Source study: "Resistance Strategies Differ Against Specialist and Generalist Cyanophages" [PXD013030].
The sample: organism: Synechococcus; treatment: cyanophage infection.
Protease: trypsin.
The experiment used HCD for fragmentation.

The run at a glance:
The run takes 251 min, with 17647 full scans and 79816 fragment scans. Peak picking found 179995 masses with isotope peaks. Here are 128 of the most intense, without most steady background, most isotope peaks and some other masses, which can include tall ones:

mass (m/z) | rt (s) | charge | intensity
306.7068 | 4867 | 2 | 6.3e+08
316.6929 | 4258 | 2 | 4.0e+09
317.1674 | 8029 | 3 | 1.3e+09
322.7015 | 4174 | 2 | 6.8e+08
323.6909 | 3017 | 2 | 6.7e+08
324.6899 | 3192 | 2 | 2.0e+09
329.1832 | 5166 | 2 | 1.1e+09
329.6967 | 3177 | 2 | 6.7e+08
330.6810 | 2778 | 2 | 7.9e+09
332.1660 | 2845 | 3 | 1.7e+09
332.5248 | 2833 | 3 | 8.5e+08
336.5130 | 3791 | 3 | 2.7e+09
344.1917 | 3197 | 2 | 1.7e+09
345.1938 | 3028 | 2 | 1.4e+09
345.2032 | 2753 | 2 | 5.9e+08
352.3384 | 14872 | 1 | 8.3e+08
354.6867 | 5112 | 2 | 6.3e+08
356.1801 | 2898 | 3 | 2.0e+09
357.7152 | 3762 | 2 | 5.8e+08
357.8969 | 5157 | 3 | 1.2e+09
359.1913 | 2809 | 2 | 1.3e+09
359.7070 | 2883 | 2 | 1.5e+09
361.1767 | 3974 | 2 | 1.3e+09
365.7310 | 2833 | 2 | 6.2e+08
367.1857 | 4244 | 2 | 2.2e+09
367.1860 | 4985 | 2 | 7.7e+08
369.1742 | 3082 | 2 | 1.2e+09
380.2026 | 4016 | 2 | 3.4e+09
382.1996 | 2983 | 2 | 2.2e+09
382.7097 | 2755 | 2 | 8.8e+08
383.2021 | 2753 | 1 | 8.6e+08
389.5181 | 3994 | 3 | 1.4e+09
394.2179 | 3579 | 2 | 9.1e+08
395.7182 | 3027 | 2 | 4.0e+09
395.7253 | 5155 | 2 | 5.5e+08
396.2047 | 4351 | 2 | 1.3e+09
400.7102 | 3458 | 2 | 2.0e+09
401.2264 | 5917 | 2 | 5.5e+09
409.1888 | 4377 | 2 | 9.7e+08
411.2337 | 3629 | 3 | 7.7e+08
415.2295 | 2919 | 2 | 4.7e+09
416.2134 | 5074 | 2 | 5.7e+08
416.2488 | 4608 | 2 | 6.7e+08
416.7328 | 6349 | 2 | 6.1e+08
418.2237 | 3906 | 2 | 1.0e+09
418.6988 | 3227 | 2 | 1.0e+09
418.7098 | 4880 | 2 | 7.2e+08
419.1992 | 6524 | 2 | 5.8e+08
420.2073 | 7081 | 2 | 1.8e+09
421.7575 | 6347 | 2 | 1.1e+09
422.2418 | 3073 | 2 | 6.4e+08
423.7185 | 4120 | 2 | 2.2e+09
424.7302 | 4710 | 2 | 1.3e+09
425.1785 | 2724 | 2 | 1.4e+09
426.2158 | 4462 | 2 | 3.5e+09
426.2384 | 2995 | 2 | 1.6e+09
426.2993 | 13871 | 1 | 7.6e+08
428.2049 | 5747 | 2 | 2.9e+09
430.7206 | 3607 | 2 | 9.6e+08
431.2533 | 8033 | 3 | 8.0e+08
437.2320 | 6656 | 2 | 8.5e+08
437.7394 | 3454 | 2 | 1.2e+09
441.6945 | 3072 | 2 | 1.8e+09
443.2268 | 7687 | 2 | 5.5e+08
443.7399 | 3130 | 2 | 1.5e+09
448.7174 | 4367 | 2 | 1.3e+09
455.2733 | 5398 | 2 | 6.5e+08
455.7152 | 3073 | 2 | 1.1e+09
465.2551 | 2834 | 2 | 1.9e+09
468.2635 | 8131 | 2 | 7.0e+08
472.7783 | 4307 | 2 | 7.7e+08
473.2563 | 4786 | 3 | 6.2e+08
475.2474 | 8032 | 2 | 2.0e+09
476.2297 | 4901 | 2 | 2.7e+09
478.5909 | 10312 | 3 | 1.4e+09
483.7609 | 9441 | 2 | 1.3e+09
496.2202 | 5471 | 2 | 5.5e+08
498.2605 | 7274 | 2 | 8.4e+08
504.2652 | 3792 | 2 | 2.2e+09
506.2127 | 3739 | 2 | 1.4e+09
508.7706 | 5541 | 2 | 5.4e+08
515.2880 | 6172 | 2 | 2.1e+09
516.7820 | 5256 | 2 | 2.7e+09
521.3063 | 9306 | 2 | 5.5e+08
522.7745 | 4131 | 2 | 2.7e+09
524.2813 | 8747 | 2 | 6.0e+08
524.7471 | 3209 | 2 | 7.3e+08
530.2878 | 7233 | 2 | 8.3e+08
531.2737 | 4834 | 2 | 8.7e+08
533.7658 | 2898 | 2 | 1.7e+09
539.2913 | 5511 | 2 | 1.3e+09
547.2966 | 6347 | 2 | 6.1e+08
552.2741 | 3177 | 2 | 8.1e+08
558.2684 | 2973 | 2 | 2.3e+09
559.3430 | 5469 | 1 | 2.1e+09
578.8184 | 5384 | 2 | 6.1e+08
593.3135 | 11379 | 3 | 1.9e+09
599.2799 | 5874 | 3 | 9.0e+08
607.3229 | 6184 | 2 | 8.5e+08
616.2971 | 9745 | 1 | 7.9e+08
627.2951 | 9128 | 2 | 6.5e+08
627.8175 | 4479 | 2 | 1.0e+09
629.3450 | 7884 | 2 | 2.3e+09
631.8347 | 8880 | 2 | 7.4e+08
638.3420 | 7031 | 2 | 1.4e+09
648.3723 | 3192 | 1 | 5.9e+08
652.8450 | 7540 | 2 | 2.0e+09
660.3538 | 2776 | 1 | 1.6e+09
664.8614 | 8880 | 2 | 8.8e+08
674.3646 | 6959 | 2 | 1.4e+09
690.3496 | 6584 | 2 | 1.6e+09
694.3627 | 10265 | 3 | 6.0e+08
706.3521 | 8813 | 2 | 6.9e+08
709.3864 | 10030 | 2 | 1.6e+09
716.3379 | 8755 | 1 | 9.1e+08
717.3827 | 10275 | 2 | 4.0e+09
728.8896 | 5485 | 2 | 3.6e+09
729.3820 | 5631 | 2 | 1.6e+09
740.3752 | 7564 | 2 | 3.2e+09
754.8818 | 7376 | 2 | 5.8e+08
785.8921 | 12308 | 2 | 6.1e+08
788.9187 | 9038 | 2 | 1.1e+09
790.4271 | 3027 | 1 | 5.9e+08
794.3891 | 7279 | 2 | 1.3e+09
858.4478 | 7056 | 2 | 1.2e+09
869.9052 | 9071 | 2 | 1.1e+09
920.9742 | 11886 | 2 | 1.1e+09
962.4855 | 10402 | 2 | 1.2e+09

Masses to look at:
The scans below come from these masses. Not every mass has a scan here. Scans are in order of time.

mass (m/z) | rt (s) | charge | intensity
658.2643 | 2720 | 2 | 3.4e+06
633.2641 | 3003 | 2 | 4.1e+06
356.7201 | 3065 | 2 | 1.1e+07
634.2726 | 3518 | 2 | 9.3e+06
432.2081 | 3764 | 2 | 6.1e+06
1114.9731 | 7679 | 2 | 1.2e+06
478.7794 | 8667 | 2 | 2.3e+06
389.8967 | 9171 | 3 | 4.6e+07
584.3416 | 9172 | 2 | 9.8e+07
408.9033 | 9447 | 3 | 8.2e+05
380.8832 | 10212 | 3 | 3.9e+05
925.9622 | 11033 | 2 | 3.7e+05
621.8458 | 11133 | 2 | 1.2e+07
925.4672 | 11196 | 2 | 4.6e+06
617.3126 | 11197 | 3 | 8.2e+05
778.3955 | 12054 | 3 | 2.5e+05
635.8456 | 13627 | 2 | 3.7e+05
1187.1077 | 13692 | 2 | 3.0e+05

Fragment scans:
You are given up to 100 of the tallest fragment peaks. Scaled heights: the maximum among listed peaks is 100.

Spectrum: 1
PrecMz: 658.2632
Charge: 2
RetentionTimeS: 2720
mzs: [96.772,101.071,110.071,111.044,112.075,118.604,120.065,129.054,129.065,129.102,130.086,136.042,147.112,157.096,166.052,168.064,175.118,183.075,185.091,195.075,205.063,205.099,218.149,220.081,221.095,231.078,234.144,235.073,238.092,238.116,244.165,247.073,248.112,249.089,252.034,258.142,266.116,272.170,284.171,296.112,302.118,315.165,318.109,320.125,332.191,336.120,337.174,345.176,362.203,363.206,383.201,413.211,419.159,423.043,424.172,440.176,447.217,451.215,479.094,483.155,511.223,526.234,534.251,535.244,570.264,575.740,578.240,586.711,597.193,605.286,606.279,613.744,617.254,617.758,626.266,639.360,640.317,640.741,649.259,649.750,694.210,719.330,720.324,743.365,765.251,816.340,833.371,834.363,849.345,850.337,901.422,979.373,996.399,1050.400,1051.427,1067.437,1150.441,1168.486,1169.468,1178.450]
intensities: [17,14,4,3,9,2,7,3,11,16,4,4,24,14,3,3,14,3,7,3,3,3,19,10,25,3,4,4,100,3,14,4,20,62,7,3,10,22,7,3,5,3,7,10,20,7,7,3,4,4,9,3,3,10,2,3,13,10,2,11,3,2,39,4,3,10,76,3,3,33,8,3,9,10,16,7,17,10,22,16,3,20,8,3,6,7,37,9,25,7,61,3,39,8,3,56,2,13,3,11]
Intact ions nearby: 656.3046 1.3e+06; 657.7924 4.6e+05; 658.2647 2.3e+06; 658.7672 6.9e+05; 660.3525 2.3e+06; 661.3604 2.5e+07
Fragment matches: y1-H2O (129.102), y1-NH3 (130.086), y1 (147.112), b2-CH4SO (185.091), y2 (218.149), a2 (221.095), b2-H2O (231.078), int. AM[+31.9898] (235.073), b2 (249.089), b3-H2O (302.118), y3-NH3 (315.165), int. TAM[+31.9898]-H2O (318.109), b3 (320.125), y3 (332.191), int. TAM[+31.9898] (336.120), b4-CH4SO (419.159), y4 (447.217), b4 (483.155), y5 (534.251), y11-H2O 2+ (575.740), b5 (597.193), y6 (605.286), p-CH4SO 2+ (626.266), p-H2O 2+ (649.259), p-NH3 2+ (649.750), b6-NH3 (694.210), y7 (719.330), b7-NH3 (765.251), y8-NH3 (816.340), y8 (833.371), y9-NH3 (979.373), y9 (996.399), y10 (1067.437), y11 (1168.486)
Candidate: M[+15.9949]TAM[+31.9898]NNASDNAK 0.90

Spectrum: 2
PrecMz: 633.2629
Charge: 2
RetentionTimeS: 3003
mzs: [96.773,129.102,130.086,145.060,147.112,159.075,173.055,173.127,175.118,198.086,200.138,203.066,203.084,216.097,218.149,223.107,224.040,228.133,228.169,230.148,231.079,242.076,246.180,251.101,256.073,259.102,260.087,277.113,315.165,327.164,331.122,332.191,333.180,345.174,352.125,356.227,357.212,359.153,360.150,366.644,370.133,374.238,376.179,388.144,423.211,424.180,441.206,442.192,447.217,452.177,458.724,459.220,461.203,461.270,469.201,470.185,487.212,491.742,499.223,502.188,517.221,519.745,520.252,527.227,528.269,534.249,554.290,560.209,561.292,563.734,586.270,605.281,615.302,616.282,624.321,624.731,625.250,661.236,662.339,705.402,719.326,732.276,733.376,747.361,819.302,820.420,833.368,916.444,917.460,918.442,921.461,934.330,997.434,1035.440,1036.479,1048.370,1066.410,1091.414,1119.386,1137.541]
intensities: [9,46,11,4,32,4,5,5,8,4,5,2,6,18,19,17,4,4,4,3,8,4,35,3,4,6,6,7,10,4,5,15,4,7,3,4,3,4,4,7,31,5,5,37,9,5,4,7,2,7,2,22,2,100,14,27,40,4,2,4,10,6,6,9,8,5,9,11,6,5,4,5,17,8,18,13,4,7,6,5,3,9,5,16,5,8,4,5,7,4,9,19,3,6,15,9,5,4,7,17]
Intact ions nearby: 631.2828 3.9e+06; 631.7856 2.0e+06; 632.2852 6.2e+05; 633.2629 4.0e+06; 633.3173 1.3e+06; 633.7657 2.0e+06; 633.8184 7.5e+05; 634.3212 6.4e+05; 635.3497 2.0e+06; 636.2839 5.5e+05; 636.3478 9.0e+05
Compared with scan 1, this peptide measures about 50.00 Da lighter. The peaks in common include scan 1's y1, y2, y3, y4, y5, y6, y7 and y8.
Fragment matches: y1-H2O (129.102), y1-NH3 (130.086), y1 (147.112), y2-H2O (200.138), a2 (203.084), y2 (218.149), b2 (231.079), y3-NH3 (315.165), y3 (332.191), y4 (447.217), y5-NH3 (517.221), y5 (534.249), y6 (605.281), b6 (661.236), y7 (719.326), b7 (732.276), b8 (819.302), y8 (833.368), b9 (934.330), y10 (1035.440), b10 (1048.370)
Candidate: M[+15.9949]T[-18.0106]AMNNASDNAK 0.90

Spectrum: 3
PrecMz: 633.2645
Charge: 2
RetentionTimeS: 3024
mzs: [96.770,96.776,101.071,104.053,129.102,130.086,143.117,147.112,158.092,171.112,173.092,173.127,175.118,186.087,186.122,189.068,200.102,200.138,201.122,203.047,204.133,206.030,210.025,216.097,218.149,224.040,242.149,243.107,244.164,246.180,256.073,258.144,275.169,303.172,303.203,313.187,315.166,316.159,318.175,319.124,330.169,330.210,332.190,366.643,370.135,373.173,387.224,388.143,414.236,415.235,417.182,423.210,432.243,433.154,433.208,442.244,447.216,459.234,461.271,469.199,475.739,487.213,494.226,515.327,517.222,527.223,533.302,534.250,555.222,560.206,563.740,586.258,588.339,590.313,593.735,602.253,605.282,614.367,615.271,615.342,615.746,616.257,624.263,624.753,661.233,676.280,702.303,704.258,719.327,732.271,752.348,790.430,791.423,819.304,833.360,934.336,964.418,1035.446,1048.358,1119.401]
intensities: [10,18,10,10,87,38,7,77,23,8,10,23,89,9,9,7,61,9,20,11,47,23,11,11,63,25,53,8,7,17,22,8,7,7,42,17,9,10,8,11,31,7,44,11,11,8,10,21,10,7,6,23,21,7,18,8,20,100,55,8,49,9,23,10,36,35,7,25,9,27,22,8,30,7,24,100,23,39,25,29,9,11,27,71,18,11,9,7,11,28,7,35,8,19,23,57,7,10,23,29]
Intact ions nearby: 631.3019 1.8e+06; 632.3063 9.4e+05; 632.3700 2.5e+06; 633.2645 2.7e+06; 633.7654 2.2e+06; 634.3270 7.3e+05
Same precursor as scan 2 and at about the same time. Shared peaks include that scan's y2, y3, y4, y5, y6, y7, y8 and y10.
Fragment matches: imm. M (104.053), y1-H2O (129.102), y1-NH3 (130.086), y1 (147.112), y2-H2O (200.138), y2-NH3 (201.122), y2 (218.149), y3-NH3 (315.166), y3 (332.190), int. NASD (388.143), y8 2+ (417.182), b4 (433.154), y4 (447.216), y5-NH3 (517.222), y5 (534.250), y6 (605.282), p-H2O 2+ (624.263), p-NH3 2+ (624.753), b6 (661.233), y7-NH3 (702.303), y7 (719.327), b7 (732.271), b8 (819.304), y8 (833.360), b9 (934.336), y9 (964.418), y10 (1035.446), b10 (1048.358), b11 (1119.401)
Candidate: M[+15.9949]T[-18.0106]AMNNASDNAK 0.85; MT[-18.0106]AM[+15.9949]NNASDNAK 0.05
The site of the modification is ambiguous.

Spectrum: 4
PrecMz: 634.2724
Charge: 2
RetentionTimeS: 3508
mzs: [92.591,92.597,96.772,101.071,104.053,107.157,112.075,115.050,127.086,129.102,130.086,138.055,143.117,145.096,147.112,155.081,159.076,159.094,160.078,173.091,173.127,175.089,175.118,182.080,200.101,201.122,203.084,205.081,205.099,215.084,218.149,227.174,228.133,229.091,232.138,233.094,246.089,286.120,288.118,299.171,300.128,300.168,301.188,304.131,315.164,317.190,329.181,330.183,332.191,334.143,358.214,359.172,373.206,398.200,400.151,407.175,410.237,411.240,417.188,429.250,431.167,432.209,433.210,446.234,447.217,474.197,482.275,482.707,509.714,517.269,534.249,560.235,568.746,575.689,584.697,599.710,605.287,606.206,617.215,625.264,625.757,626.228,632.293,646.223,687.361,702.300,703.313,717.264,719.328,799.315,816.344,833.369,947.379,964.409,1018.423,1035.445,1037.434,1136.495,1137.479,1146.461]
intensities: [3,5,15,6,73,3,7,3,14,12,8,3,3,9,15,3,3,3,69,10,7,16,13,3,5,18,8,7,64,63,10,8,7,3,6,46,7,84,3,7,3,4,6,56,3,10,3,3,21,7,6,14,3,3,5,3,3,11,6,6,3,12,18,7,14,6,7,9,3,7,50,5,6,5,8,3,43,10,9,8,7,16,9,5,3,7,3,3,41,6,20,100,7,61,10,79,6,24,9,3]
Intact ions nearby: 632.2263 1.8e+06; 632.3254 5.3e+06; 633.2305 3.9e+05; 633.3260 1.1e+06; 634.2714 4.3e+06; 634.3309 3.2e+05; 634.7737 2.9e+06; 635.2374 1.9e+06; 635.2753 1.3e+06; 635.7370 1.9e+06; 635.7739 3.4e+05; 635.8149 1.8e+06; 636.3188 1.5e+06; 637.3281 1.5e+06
Against scan 3, this peptide measures about 2.02 Da heavier. Recurring here: that scan's y4, y5, y6, y7, y8, y8 2+, y9 and y10.
Fragment matches: imm. M (104.053), y1-H2O (129.102), y1-NH3 (130.086), int. TA-CO (145.096), y1 (147.112), int. TA-H2O (155.081), int. AS (159.076), int. TA (173.091), int. AM-CO (175.089), y2-NH3 (201.122), int. AM (203.084), a2 (205.099), b2-H2O (215.084), y2 (218.149), int. NN (229.091), b2 (233.094), int. MN (246.089), b3-H2O (286.120), int. NNA (300.128), b3 (304.131), y3-NH3 (315.164), y3 (332.191), y8 2+ (417.188), int. AMNN (431.167), y4 (447.217), y9-NH3 2+ (474.197), y9 2+ (482.707), y10-NH3 2+ (509.714), y5 (534.249), y11-NH3 2+ (560.235), y11 2+ (568.746), y6 (605.287), p-H2O 2+ (625.264), p-NH3 2+ (625.757), b6-NH3 (646.223), y7-NH3 (702.300), b7-NH3 (717.264), y7 (719.328), y8-NH3 (816.344), y8 (833.369), y9-NH3 (947.379), y9 (964.409), y10-NH3 (1018.423), y10 (1035.445), y11 (1136.495)
Candidate: MTAMNNASDNAK 0.99

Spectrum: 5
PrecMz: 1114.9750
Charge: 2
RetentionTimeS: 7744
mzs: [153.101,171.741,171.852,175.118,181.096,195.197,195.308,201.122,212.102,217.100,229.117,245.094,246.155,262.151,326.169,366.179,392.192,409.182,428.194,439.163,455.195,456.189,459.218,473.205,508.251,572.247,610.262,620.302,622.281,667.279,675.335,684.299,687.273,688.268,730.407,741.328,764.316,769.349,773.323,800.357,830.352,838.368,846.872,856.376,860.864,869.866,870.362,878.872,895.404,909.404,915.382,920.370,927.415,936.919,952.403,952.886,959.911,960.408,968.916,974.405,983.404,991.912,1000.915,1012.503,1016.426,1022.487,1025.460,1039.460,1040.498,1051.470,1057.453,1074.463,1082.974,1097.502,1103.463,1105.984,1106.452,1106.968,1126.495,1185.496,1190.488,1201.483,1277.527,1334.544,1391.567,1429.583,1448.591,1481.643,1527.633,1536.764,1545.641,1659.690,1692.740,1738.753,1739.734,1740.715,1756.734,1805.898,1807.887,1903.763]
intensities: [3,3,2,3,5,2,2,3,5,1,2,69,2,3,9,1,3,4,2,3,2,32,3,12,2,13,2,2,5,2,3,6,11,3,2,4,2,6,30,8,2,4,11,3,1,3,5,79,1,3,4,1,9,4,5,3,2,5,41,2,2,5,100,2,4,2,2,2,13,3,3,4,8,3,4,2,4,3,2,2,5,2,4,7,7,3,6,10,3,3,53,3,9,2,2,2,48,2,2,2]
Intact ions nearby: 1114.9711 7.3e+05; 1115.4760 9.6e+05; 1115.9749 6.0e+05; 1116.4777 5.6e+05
Fragment matches: y1 (175.118), a2 (201.122), int. PN (212.102), int. PM[+15.9949]-CO (217.100), b2 (229.117), int. PM[+15.9949] (245.094), y2 (262.151), b3 (326.169), y3 (409.182), b4-H2O (455.195), int. PM[+15.9949]PN (456.189), b4 (473.205), y4-CH4SO (508.251), y4 (572.247), int. PM[+15.9949]PNPG (610.262), b6-CH4SO (620.302), b6-NH3 (667.279), b6 (684.299), y5 (687.273), y15-CH4SO 2+ (741.328), y15 2+ (773.323), y6 (800.357), y16 2+ (830.352), b8 (838.368), y17-CH4SO 2+ (846.872), y17-H2O 2+ (869.866), y17-NH3 2+ (870.362), y17 2+ (878.872), y7 (915.382), y19-CH4SO 2+ (968.916), y19-H2O 2+ (991.912), y19 2+ (1000.915), y8 (1016.426), y20-CH4SO 2+ (1025.460), y9-CH4SO (1039.460), y20 2+ (1057.453), p-CH4SO 2+ (1082.974), y9 (1103.463), p-NH3 2+ (1106.452), y10-CH4SO (1126.495), y10 (1190.488), y11 (1277.527), y12 (1334.544), y13 (1391.567), b15 (1429.583), y14 (1448.591), y15-CH4SO (1481.643), y15-H2O (1527.633), y15 (1545.641), y16 (1659.690), y17-CH4SO (1692.740), y17 (1756.734), y18 (1903.763)
Candidate: DLPM[+15.9949]PNPGGGSSSTDIDYM[+15.9949]SR 0.99

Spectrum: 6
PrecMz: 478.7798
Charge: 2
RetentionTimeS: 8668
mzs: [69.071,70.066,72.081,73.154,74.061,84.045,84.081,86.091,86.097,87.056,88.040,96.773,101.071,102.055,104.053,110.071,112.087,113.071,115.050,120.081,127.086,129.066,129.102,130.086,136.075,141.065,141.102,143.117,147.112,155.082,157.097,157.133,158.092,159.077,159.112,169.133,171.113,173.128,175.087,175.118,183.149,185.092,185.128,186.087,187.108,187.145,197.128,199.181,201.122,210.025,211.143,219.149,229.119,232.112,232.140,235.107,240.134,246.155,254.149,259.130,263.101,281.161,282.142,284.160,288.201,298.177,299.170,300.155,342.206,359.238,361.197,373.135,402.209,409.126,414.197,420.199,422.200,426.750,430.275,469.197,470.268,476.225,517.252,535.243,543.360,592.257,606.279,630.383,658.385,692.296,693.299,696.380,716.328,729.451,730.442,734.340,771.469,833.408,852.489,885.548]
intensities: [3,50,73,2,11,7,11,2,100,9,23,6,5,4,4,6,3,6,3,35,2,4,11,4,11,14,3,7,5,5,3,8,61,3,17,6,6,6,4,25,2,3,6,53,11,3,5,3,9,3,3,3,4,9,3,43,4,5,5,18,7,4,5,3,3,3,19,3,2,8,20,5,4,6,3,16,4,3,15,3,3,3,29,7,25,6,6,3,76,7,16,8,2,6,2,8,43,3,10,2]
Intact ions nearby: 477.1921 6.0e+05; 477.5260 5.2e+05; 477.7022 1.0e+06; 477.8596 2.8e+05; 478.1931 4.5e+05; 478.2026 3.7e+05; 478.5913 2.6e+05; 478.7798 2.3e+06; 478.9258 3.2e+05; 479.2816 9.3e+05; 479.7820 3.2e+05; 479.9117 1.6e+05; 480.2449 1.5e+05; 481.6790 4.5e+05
Fragment matches: imm. L/I (86.097), a1 (87.056), imm. D (88.040), imm. R-NH3 (112.087), a2 (158.092), y1 (175.118), b2 (186.087), y2 (246.155), b3-H2O (281.161), b3-NH3 (282.142), b3 (299.170), int. AID (300.155), y3 (359.238), b4 (414.197), y4 (430.275), p-NH3 2+ (470.268), y5 (543.360), y6 (658.385), y7 (771.469)
Candidate: NAIDLALAR 0.99

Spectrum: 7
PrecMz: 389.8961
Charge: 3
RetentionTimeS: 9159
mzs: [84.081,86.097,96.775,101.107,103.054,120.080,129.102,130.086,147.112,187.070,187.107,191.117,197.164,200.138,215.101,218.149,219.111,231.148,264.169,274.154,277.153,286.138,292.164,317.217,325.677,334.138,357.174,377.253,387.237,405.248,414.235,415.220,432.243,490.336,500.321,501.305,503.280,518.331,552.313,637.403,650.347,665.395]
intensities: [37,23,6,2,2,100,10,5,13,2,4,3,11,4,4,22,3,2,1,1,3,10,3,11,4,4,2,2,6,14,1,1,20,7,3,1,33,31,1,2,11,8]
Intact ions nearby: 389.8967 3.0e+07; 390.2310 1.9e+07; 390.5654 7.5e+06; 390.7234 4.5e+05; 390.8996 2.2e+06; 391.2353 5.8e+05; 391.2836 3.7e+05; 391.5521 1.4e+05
Fragment matches: imm. K-NH3 (84.081), imm. L/I (86.097), a1 (101.107), imm. F (120.080), y1-H2O (129.102), y1-NH3 (130.086), y1 (147.112), int. AD (187.070), int. DV-CO (187.107), int. FA-CO (191.117), y2-H2O (200.138), int. DV (215.101), y2 (218.149), int. FA (219.111), a2 (264.169), b2-H2O (274.154), int. YL (277.153), int. ADV (286.138), b2 (292.164), y3 (317.217), y6 2+ (325.677), int. FAD (334.138), int. ADVA (357.174), a3 (377.253), b3-H2O (387.237), b3 (405.248), y4-H2O (414.235), y4-NH3 (415.220), y4 (432.243), a4 (490.336), b4-H2O (500.321), b4-NH3 (501.305), y5 (503.280), b4 (518.331), a5 (637.403), y6 (650.347), b5 (665.395)
Candidate: KYLLFADVAK 0.99

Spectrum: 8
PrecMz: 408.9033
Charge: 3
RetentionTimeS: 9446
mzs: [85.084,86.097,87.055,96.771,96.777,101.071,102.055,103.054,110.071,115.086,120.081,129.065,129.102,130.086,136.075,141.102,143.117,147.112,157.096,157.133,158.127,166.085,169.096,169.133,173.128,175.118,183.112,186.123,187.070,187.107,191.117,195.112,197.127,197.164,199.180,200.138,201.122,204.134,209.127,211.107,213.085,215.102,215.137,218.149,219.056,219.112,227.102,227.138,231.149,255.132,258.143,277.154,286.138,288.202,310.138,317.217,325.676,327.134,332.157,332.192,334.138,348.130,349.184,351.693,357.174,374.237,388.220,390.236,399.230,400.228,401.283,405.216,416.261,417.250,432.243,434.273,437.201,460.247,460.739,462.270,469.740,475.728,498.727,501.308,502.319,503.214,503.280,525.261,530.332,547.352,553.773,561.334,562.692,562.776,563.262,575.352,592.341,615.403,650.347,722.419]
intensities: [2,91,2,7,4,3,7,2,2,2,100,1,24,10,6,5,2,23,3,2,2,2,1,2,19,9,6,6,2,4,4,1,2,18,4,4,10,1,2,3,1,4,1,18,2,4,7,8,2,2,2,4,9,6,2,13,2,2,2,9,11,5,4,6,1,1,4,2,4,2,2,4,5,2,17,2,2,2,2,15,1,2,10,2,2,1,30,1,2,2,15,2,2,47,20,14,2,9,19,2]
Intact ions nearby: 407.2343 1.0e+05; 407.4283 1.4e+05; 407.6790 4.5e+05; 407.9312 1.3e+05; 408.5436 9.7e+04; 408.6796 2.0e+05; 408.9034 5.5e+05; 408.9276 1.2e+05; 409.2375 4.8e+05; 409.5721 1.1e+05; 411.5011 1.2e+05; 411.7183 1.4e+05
Compared with scan 7, the neutral mass is about 57.02 Da heavier. Recurring here: scan 7's y1, y2, y3, y4, y5, y6 and y6 2+. Shifted by that mass: that scan's b2 to 349.184, b3 to 462.270, b4 to 575.352, b5 to 722.419.
Fragment matches: imm. L/I (86.097), imm. F (120.081), y1-H2O (129.102), y1-NH3 (130.086), imm. Y (136.075), y1 (147.112), a1 (158.127), b1 (186.123), int. AD (187.070), int. DV-CO (187.107), int. FA-CO (191.117), y2-H2O (200.138), y2-NH3 (201.122), int. DV (215.102), y2 (218.149), int. FA (219.112), int. YL (277.154), int. ADV (286.138), y3 (317.217), y6 2+ (325.676), b2-NH3 (332.157), int. FAD (334.138), b2 (349.184), int. ADVA (357.174), int. YLL (390.236), y4 (432.243), a3 (434.273), b3 (462.270), y5 (503.280), b4 (575.352), y6 (650.347), b5 (722.419)
Candidate: [+57.0215]-KYLLFADVAK 0.55; K[+57.0215]YLLFADVAK 0.35
The site of the modification is ambiguous.

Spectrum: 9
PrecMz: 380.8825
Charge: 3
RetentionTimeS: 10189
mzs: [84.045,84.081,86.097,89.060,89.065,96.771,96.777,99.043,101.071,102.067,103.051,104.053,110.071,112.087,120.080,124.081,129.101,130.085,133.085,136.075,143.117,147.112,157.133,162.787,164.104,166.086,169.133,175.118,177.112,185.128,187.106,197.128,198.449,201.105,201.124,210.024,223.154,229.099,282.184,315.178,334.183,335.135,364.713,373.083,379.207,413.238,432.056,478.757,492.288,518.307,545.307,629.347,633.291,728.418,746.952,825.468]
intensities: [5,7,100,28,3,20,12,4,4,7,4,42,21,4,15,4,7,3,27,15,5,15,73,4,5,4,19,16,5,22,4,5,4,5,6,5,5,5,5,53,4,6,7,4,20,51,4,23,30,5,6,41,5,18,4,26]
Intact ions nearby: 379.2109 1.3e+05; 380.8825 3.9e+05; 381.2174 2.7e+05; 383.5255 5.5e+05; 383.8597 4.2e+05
Fragment matches: imm. L/I (86.097), imm. M (104.053), imm. H (110.071), imm. R-NH3 (112.087), imm. F (120.080), a2 (157.133), int. PV-CO (169.133), y1 (175.118), b2 (185.128), int. PV (197.128), int. MP-CO (201.105), int. MP (229.099), y5 2+ (315.178), int. PVH (334.183), y6 2+ (364.713), y3 (379.207), y7 2+ (413.238), y8 2+ (478.757), y4 (492.288), y5 (629.347), y6 (728.418), y7 (825.468)
Candidate: ALMPVHLFGR 0.90; AIMPVHLFGR 0.10
The I/L forms fit the peaks equally well.

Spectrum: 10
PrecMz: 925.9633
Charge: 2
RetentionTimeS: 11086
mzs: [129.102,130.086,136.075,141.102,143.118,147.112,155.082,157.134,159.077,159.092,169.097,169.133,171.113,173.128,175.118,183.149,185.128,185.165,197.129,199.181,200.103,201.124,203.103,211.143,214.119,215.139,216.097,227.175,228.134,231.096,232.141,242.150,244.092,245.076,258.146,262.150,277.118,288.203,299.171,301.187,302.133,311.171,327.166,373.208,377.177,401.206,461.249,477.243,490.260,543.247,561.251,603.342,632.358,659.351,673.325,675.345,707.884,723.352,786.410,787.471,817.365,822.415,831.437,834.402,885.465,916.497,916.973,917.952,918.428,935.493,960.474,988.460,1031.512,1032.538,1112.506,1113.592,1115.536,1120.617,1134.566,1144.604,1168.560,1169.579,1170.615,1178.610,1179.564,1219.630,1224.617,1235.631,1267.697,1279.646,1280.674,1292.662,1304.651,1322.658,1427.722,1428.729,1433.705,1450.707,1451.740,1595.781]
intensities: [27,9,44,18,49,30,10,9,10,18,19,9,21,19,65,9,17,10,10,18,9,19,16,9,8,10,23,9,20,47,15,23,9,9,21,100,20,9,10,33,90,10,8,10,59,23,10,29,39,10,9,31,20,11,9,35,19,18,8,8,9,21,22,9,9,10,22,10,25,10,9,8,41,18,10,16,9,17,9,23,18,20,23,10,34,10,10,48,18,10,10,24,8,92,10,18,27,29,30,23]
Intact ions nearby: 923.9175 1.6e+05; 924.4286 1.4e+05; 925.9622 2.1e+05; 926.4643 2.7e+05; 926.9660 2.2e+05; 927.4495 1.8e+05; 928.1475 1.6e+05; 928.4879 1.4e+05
Fragment matches: y1 (175.118), a2 (203.103), b2 (231.096), y2 (262.150), int. AVQ (299.171), b3 (302.133), a4 (373.208), y3 (377.177), b4 (401.206), y4 (490.260), y5 (603.342), b7 (673.325), y7 (787.471), y8 (916.497), y10 (1178.610), y11 (1235.631), y12-H2O (1304.651), y12 (1322.658), y13-NH3 (1433.705), y13 (1450.707)
Candidate: TEAVQSGFDEALLLN[+0.9840]SR 0.99

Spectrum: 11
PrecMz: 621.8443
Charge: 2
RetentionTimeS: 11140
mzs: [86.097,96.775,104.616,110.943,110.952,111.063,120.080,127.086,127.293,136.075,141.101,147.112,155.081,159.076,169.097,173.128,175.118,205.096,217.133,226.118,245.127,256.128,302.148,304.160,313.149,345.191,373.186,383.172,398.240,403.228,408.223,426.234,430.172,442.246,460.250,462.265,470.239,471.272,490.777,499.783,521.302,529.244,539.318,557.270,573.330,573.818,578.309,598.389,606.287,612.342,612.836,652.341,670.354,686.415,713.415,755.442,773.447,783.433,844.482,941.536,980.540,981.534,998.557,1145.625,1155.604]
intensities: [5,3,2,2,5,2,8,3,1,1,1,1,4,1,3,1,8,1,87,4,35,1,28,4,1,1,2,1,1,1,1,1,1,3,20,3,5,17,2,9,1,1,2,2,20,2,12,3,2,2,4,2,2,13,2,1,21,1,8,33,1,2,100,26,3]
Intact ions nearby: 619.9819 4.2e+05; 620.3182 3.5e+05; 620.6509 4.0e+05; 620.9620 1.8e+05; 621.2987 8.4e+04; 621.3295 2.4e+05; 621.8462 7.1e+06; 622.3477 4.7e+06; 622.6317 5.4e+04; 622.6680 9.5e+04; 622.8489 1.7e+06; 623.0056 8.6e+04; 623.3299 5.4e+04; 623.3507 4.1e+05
Fragment matches: imm. L/I (86.097), imm. F (120.080), int. GP-CO (127.086), int. PA-CO (141.101), int. GP (155.081), int. AS (159.076), int. PA (169.097), y1 (175.118), int. FG (205.096), a2 (217.133), int. GPA (226.118), b2 (245.127), int. PAS (256.128), b3 (302.148), y2 (304.160), int. GPAS (313.149), int. FGPA (373.186), y3 (403.228), a5 (442.246), y4 (460.250), y9-H2O 2+ (462.265), b5 (470.239), y9 2+ (471.272), y10-H2O 2+ (490.777), y10 2+ (499.783), int. PASLLG (539.318), b6 (557.270), y5 (573.330), p-H2O 2+ (612.836), b7-H2O (652.341), b7 (670.354), y6 (686.415), y7-H2O (755.442), y7 (773.447), b8 (783.433), y8 (844.482), y9 (941.536), y10-H2O (980.540), y10-NH3 (981.534), y10 (998.557), y11 (1145.625)
Candidate: PFGPASLLGVER 0.99

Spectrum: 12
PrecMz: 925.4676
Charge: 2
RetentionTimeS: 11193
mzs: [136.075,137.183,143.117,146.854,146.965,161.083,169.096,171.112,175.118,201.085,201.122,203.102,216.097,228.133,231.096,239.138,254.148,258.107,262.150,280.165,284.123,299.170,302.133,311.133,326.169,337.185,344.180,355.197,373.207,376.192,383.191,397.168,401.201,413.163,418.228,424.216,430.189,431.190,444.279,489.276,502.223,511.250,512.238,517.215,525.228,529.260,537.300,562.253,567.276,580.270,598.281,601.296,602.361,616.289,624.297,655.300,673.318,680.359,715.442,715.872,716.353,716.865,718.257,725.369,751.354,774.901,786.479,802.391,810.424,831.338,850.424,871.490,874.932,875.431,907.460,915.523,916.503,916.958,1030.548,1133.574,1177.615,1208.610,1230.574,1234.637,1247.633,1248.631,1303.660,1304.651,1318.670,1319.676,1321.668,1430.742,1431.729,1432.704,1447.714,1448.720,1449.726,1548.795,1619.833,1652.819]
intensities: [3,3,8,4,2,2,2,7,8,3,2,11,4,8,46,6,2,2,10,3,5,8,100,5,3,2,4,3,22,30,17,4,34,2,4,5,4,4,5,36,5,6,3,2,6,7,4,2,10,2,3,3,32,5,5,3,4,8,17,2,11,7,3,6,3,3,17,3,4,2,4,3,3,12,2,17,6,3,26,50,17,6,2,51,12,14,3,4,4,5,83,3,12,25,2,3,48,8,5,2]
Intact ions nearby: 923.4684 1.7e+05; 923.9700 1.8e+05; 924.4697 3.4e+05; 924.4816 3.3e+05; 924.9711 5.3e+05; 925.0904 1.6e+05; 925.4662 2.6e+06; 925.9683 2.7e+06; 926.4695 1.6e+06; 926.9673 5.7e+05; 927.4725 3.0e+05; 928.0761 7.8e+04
Against scan 10, this peptide measures about 0.99 Da lighter. The peaks in common include scan 10's b2, b3, b4, b7, y1 and y2. Moved by the same mass: that scan's y3 to 376.192, y4 to 489.276, y5 to 602.361, y7 to 786.479, y8 to 915.523.
Fragment matches: int. AV-CO (143.117), int. AV (171.112), y1 (175.118), int. EA (201.085), a2 (203.102), int. QS (216.097), int. VQ (228.133), b2 (231.096), y2 (262.150), b3-H2O (284.123), int. AVQ (299.170), b3 (302.133), a4 (373.207), y3 (376.192), b4-H2O (383.191), b4 (401.201), y4 (489.276), b5-H2O (511.250), b5-NH3 (512.238), b5 (529.260), b6-H2O (598.281), y5 (602.361), b6 (616.289), b7-H2O (655.300), b7 (673.318), y6 (715.442), y13 2+ (725.369), y14 2+ (774.901), y7 (786.479), y15 2+ (810.424), y16 2+ (874.932), y8 (915.523), p-NH3 2+ (916.958), y9 (1030.548), y10 (1177.615), y11 (1234.637), y12-H2O (1303.660), y12-NH3 (1304.651), y12 (1321.668), y13-H2O (1431.729), y13-NH3 (1432.704), y13 (1449.726), y14 (1548.795), y15 (1619.833)
Candidate: TEAVQSGFDEALLLNSR 0.99

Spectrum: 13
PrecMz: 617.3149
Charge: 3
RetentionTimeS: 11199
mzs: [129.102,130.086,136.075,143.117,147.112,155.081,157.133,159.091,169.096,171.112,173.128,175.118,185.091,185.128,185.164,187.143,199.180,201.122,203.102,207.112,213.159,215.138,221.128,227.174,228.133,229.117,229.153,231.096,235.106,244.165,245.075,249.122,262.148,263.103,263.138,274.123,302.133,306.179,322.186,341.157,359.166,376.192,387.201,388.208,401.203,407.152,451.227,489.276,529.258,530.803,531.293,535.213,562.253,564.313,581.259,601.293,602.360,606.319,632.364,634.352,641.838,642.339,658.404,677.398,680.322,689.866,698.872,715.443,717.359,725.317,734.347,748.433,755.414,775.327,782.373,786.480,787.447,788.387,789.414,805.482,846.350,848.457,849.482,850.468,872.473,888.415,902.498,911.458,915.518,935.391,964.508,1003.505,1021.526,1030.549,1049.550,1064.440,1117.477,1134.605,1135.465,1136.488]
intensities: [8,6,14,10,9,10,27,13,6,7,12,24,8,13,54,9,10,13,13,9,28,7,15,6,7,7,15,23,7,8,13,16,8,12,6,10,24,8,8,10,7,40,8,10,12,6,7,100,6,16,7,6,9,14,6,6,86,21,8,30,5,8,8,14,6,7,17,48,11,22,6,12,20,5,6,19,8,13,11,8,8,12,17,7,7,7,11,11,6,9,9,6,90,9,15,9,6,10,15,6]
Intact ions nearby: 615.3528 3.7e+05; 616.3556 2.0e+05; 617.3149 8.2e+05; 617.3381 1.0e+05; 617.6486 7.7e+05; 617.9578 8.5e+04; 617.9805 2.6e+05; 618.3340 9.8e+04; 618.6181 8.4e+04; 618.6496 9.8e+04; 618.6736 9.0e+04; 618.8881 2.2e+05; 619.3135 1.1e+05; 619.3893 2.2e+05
Same neutral mass as scan 12, at another charge and at about the same time. The peaks in common include scan 12's y2, y3, y4, y5, y6, y7, y8 and y9.
Fragment matches: y1 (175.118), a2 (203.102), b2 (231.096), y2 (262.148), b3 (302.133), y3-NH3 (359.166), y3 (376.192), b4 (401.203), int. SGFD (407.152), y4 (489.276), b5 (529.258), y5 (602.360), y6 (715.443), y7 (786.480), y8 (915.518), y9 (1030.549), b10 (1064.440), b11-H2O (1117.477)
Candidate: TEAVQSGFDEALLLNSR 0.99
Apparently also in the isolation window: VLGDTALLEFR, charge 2, m/z 617.34; its peaks: b2 (213.159), y2 (322.186), y3 (451.227), y4 (564.313), y5 (677.398), y6 (748.433), y7 (849.482), y8 (964.508), y9 (1021.526), y10 (1134.605)

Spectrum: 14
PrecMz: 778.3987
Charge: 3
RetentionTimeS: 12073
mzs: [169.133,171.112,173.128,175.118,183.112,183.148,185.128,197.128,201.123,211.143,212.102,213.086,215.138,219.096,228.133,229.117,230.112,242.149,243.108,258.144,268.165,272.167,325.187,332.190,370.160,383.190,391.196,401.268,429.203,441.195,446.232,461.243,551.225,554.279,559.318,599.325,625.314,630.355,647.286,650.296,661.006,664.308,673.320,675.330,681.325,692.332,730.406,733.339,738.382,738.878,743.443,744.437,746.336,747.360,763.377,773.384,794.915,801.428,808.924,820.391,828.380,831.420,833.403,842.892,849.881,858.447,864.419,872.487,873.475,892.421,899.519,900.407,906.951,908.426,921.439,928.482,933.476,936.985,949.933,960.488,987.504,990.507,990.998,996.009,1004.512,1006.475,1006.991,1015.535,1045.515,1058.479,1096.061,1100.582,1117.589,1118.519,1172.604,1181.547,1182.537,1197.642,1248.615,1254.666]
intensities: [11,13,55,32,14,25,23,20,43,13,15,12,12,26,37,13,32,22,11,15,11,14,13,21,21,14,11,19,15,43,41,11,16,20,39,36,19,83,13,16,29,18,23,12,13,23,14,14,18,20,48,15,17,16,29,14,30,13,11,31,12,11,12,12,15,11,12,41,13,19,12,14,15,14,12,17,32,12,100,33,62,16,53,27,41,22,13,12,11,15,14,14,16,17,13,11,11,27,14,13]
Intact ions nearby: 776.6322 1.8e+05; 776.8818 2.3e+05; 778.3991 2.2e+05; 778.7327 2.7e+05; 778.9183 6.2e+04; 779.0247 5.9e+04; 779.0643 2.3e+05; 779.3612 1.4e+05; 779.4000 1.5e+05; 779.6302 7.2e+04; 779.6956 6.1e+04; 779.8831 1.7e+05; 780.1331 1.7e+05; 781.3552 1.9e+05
Fragment matches: b2 (228.133), y2-NH3 (258.144), int. GPL (268.165), y3 (332.190), int. GPLD (383.190), b3 (391.196), y4-NH3 (429.203), y4 (446.232), b4 (551.225), y5 (559.318), y11 2+ (599.325), y6 (630.355), b5-NH3 (647.286), b5 (664.308), y7 (743.443), b6 (763.377), b7 (864.419), y8 (872.487), b8 (921.439), y9 (987.504), y10 (1100.582), b11-H2O (1118.519), y11 (1197.642), y12 (1254.666)
Candidate: INYC[+57.0215]LVTGGTGPLDELAINGQK 0.99

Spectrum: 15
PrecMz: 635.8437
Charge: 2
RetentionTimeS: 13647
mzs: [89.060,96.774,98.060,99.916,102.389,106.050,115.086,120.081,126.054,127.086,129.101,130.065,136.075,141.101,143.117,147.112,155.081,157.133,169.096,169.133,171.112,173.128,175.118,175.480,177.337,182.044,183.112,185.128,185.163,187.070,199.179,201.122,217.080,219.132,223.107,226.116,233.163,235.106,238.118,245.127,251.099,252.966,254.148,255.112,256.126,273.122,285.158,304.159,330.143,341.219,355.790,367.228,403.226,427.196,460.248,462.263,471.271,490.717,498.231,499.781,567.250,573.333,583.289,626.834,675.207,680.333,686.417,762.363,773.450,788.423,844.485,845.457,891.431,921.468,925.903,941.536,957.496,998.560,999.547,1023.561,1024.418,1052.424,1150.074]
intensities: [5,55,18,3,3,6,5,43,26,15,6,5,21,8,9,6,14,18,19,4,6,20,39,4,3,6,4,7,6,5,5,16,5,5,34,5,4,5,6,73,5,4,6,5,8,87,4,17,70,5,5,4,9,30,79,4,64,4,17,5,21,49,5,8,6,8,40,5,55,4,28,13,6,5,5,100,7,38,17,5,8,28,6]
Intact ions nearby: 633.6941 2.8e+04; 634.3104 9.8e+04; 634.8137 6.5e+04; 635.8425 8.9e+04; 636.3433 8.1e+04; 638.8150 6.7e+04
Relative to scan 11, this peptide measures about 28.00 Da heavier. Shared peaks include that scan's y5, y6, y7, y8, y9, y9 2+, y10 and y10 2+. Moved by the same mass: scan 11's b2 to 273.122, b3 to 330.143, b5 to 498.231.
Fragment matches: a1 (98.060), imm. F (120.081), b1 (126.054), int. GP-CO (127.086), int. PA-CO (141.101), int. LG-CO (143.117), int. GP (155.081), int. PA (169.096), int. LG (171.112), int. SL-CO (173.128), y1 (175.118), int. SL-H2O (183.112), int. SL (201.122), int. GPA (226.116), int. PAS-H2O (238.118), a2 (245.127), b2-H2O (255.112), int. PAS (256.126), b2 (273.122), y2 (304.159), b3 (330.143), y3 (403.226), b4 (427.196), y4 (460.248), y9-H2O 2+ (462.263), y9 2+ (471.271), b5 (498.231), y10 2+ (499.781), b6-H2O (567.250), y5 (573.333), p-H2O 2+ (626.834), b7-H2O (680.333), y6 (686.417), y7 (773.450), y8 (844.485), y9 (941.536), y10 (998.560)
Candidate: [+27.9949]-PFGPASLLGVER 0.85; something unlisted 0.15

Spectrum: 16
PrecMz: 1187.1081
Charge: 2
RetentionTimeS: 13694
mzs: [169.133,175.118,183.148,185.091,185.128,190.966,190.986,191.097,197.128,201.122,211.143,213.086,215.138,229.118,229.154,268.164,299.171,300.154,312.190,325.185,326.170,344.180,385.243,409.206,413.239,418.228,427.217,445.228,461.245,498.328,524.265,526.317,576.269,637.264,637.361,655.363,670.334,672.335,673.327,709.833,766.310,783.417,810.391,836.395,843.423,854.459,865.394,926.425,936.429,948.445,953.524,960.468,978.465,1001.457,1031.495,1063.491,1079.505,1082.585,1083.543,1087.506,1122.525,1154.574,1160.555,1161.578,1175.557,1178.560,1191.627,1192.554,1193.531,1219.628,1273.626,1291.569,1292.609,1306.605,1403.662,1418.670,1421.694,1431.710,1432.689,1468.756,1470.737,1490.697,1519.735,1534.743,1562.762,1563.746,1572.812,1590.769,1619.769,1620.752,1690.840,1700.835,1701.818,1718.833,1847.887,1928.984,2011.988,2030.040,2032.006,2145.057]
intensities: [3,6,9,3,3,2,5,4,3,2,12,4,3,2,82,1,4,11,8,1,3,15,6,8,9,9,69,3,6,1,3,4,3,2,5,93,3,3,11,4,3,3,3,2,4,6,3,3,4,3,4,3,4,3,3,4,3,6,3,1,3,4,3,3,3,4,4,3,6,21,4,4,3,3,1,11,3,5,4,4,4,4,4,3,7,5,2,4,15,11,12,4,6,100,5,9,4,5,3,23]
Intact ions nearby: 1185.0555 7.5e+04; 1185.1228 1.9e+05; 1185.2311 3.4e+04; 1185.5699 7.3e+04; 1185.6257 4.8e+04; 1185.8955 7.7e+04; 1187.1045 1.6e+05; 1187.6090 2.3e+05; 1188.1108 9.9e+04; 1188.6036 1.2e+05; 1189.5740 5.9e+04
Fragment matches: int. VP-CO (169.133), int. PD-CO (185.091), b2 (185.128), int. VP (197.128), int. DL-CO (201.122), y2-H2O (211.143), int. PD (213.086), int. LT (215.138), int. DL (229.118), y2 (229.154), int. QAV (299.171), b3 (300.154), int. PLT (312.190), y3-H2O (326.170), y3 (344.180), a4 (385.243), b4 (413.239), y4-H2O (427.217), y4 (445.228), a5 (498.328), b5 (526.317), b6-H2O (637.361), b6 (655.363), b7 (783.417), b15 2+ (810.391), b8 (854.459), b9 (953.524), b10 (1082.585), y11 (1154.574), a11 (1191.627), b11 (1219.628), y12-H2O (1273.626), b13 (1431.710), y14 (1519.735), a14 (1534.743), b14 (1562.762), y15 (1590.769), b15 (1619.769), a16 (1690.840), b16-H2O (1700.835), b16-NH3 (1701.818), b16 (1718.833), y17 (1847.887), b18 (1928.984), b19-H2O (2011.988), b19 (2030.040), b20 (2145.057)
Candidate: LADLIEQAVEHPDMGVPLTDPI 0.99

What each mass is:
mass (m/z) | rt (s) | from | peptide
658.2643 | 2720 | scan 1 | M[+15.9949]TAM[+31.9898]NNASDNAK
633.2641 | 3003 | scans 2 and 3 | M[+15.9949]T[-18.0106]AMNNASDNAK
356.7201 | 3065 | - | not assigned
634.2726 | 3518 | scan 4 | MTAMNNASDNAK
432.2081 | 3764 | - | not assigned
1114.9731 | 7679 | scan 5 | DLPM[+15.9949]PNPGGGSSSTDIDYM[+15.9949]SR
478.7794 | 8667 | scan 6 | NAIDLALAR
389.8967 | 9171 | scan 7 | KYLLFADVAK
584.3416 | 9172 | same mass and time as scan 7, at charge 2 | KYLLFADVAK
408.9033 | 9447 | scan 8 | [+57.0215]-KYLLFADVAK (site uncertain)
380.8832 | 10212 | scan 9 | ALMPVHLFGR
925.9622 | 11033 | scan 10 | TEAVQSGFDEALLLN[+0.9840]SR
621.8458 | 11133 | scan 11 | PFGPASLLGVER
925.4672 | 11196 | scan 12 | TEAVQSGFDEALLLNSR
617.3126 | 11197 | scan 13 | TEAVQSGFDEALLLNSR
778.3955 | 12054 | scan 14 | INYC[+57.0215]LVTGGTGPLDELAINGQK
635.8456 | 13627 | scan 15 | [+27.9949]-PFGPASLLGVER
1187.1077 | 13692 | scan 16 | LADLIEQAVEHPDMGVPLTDPI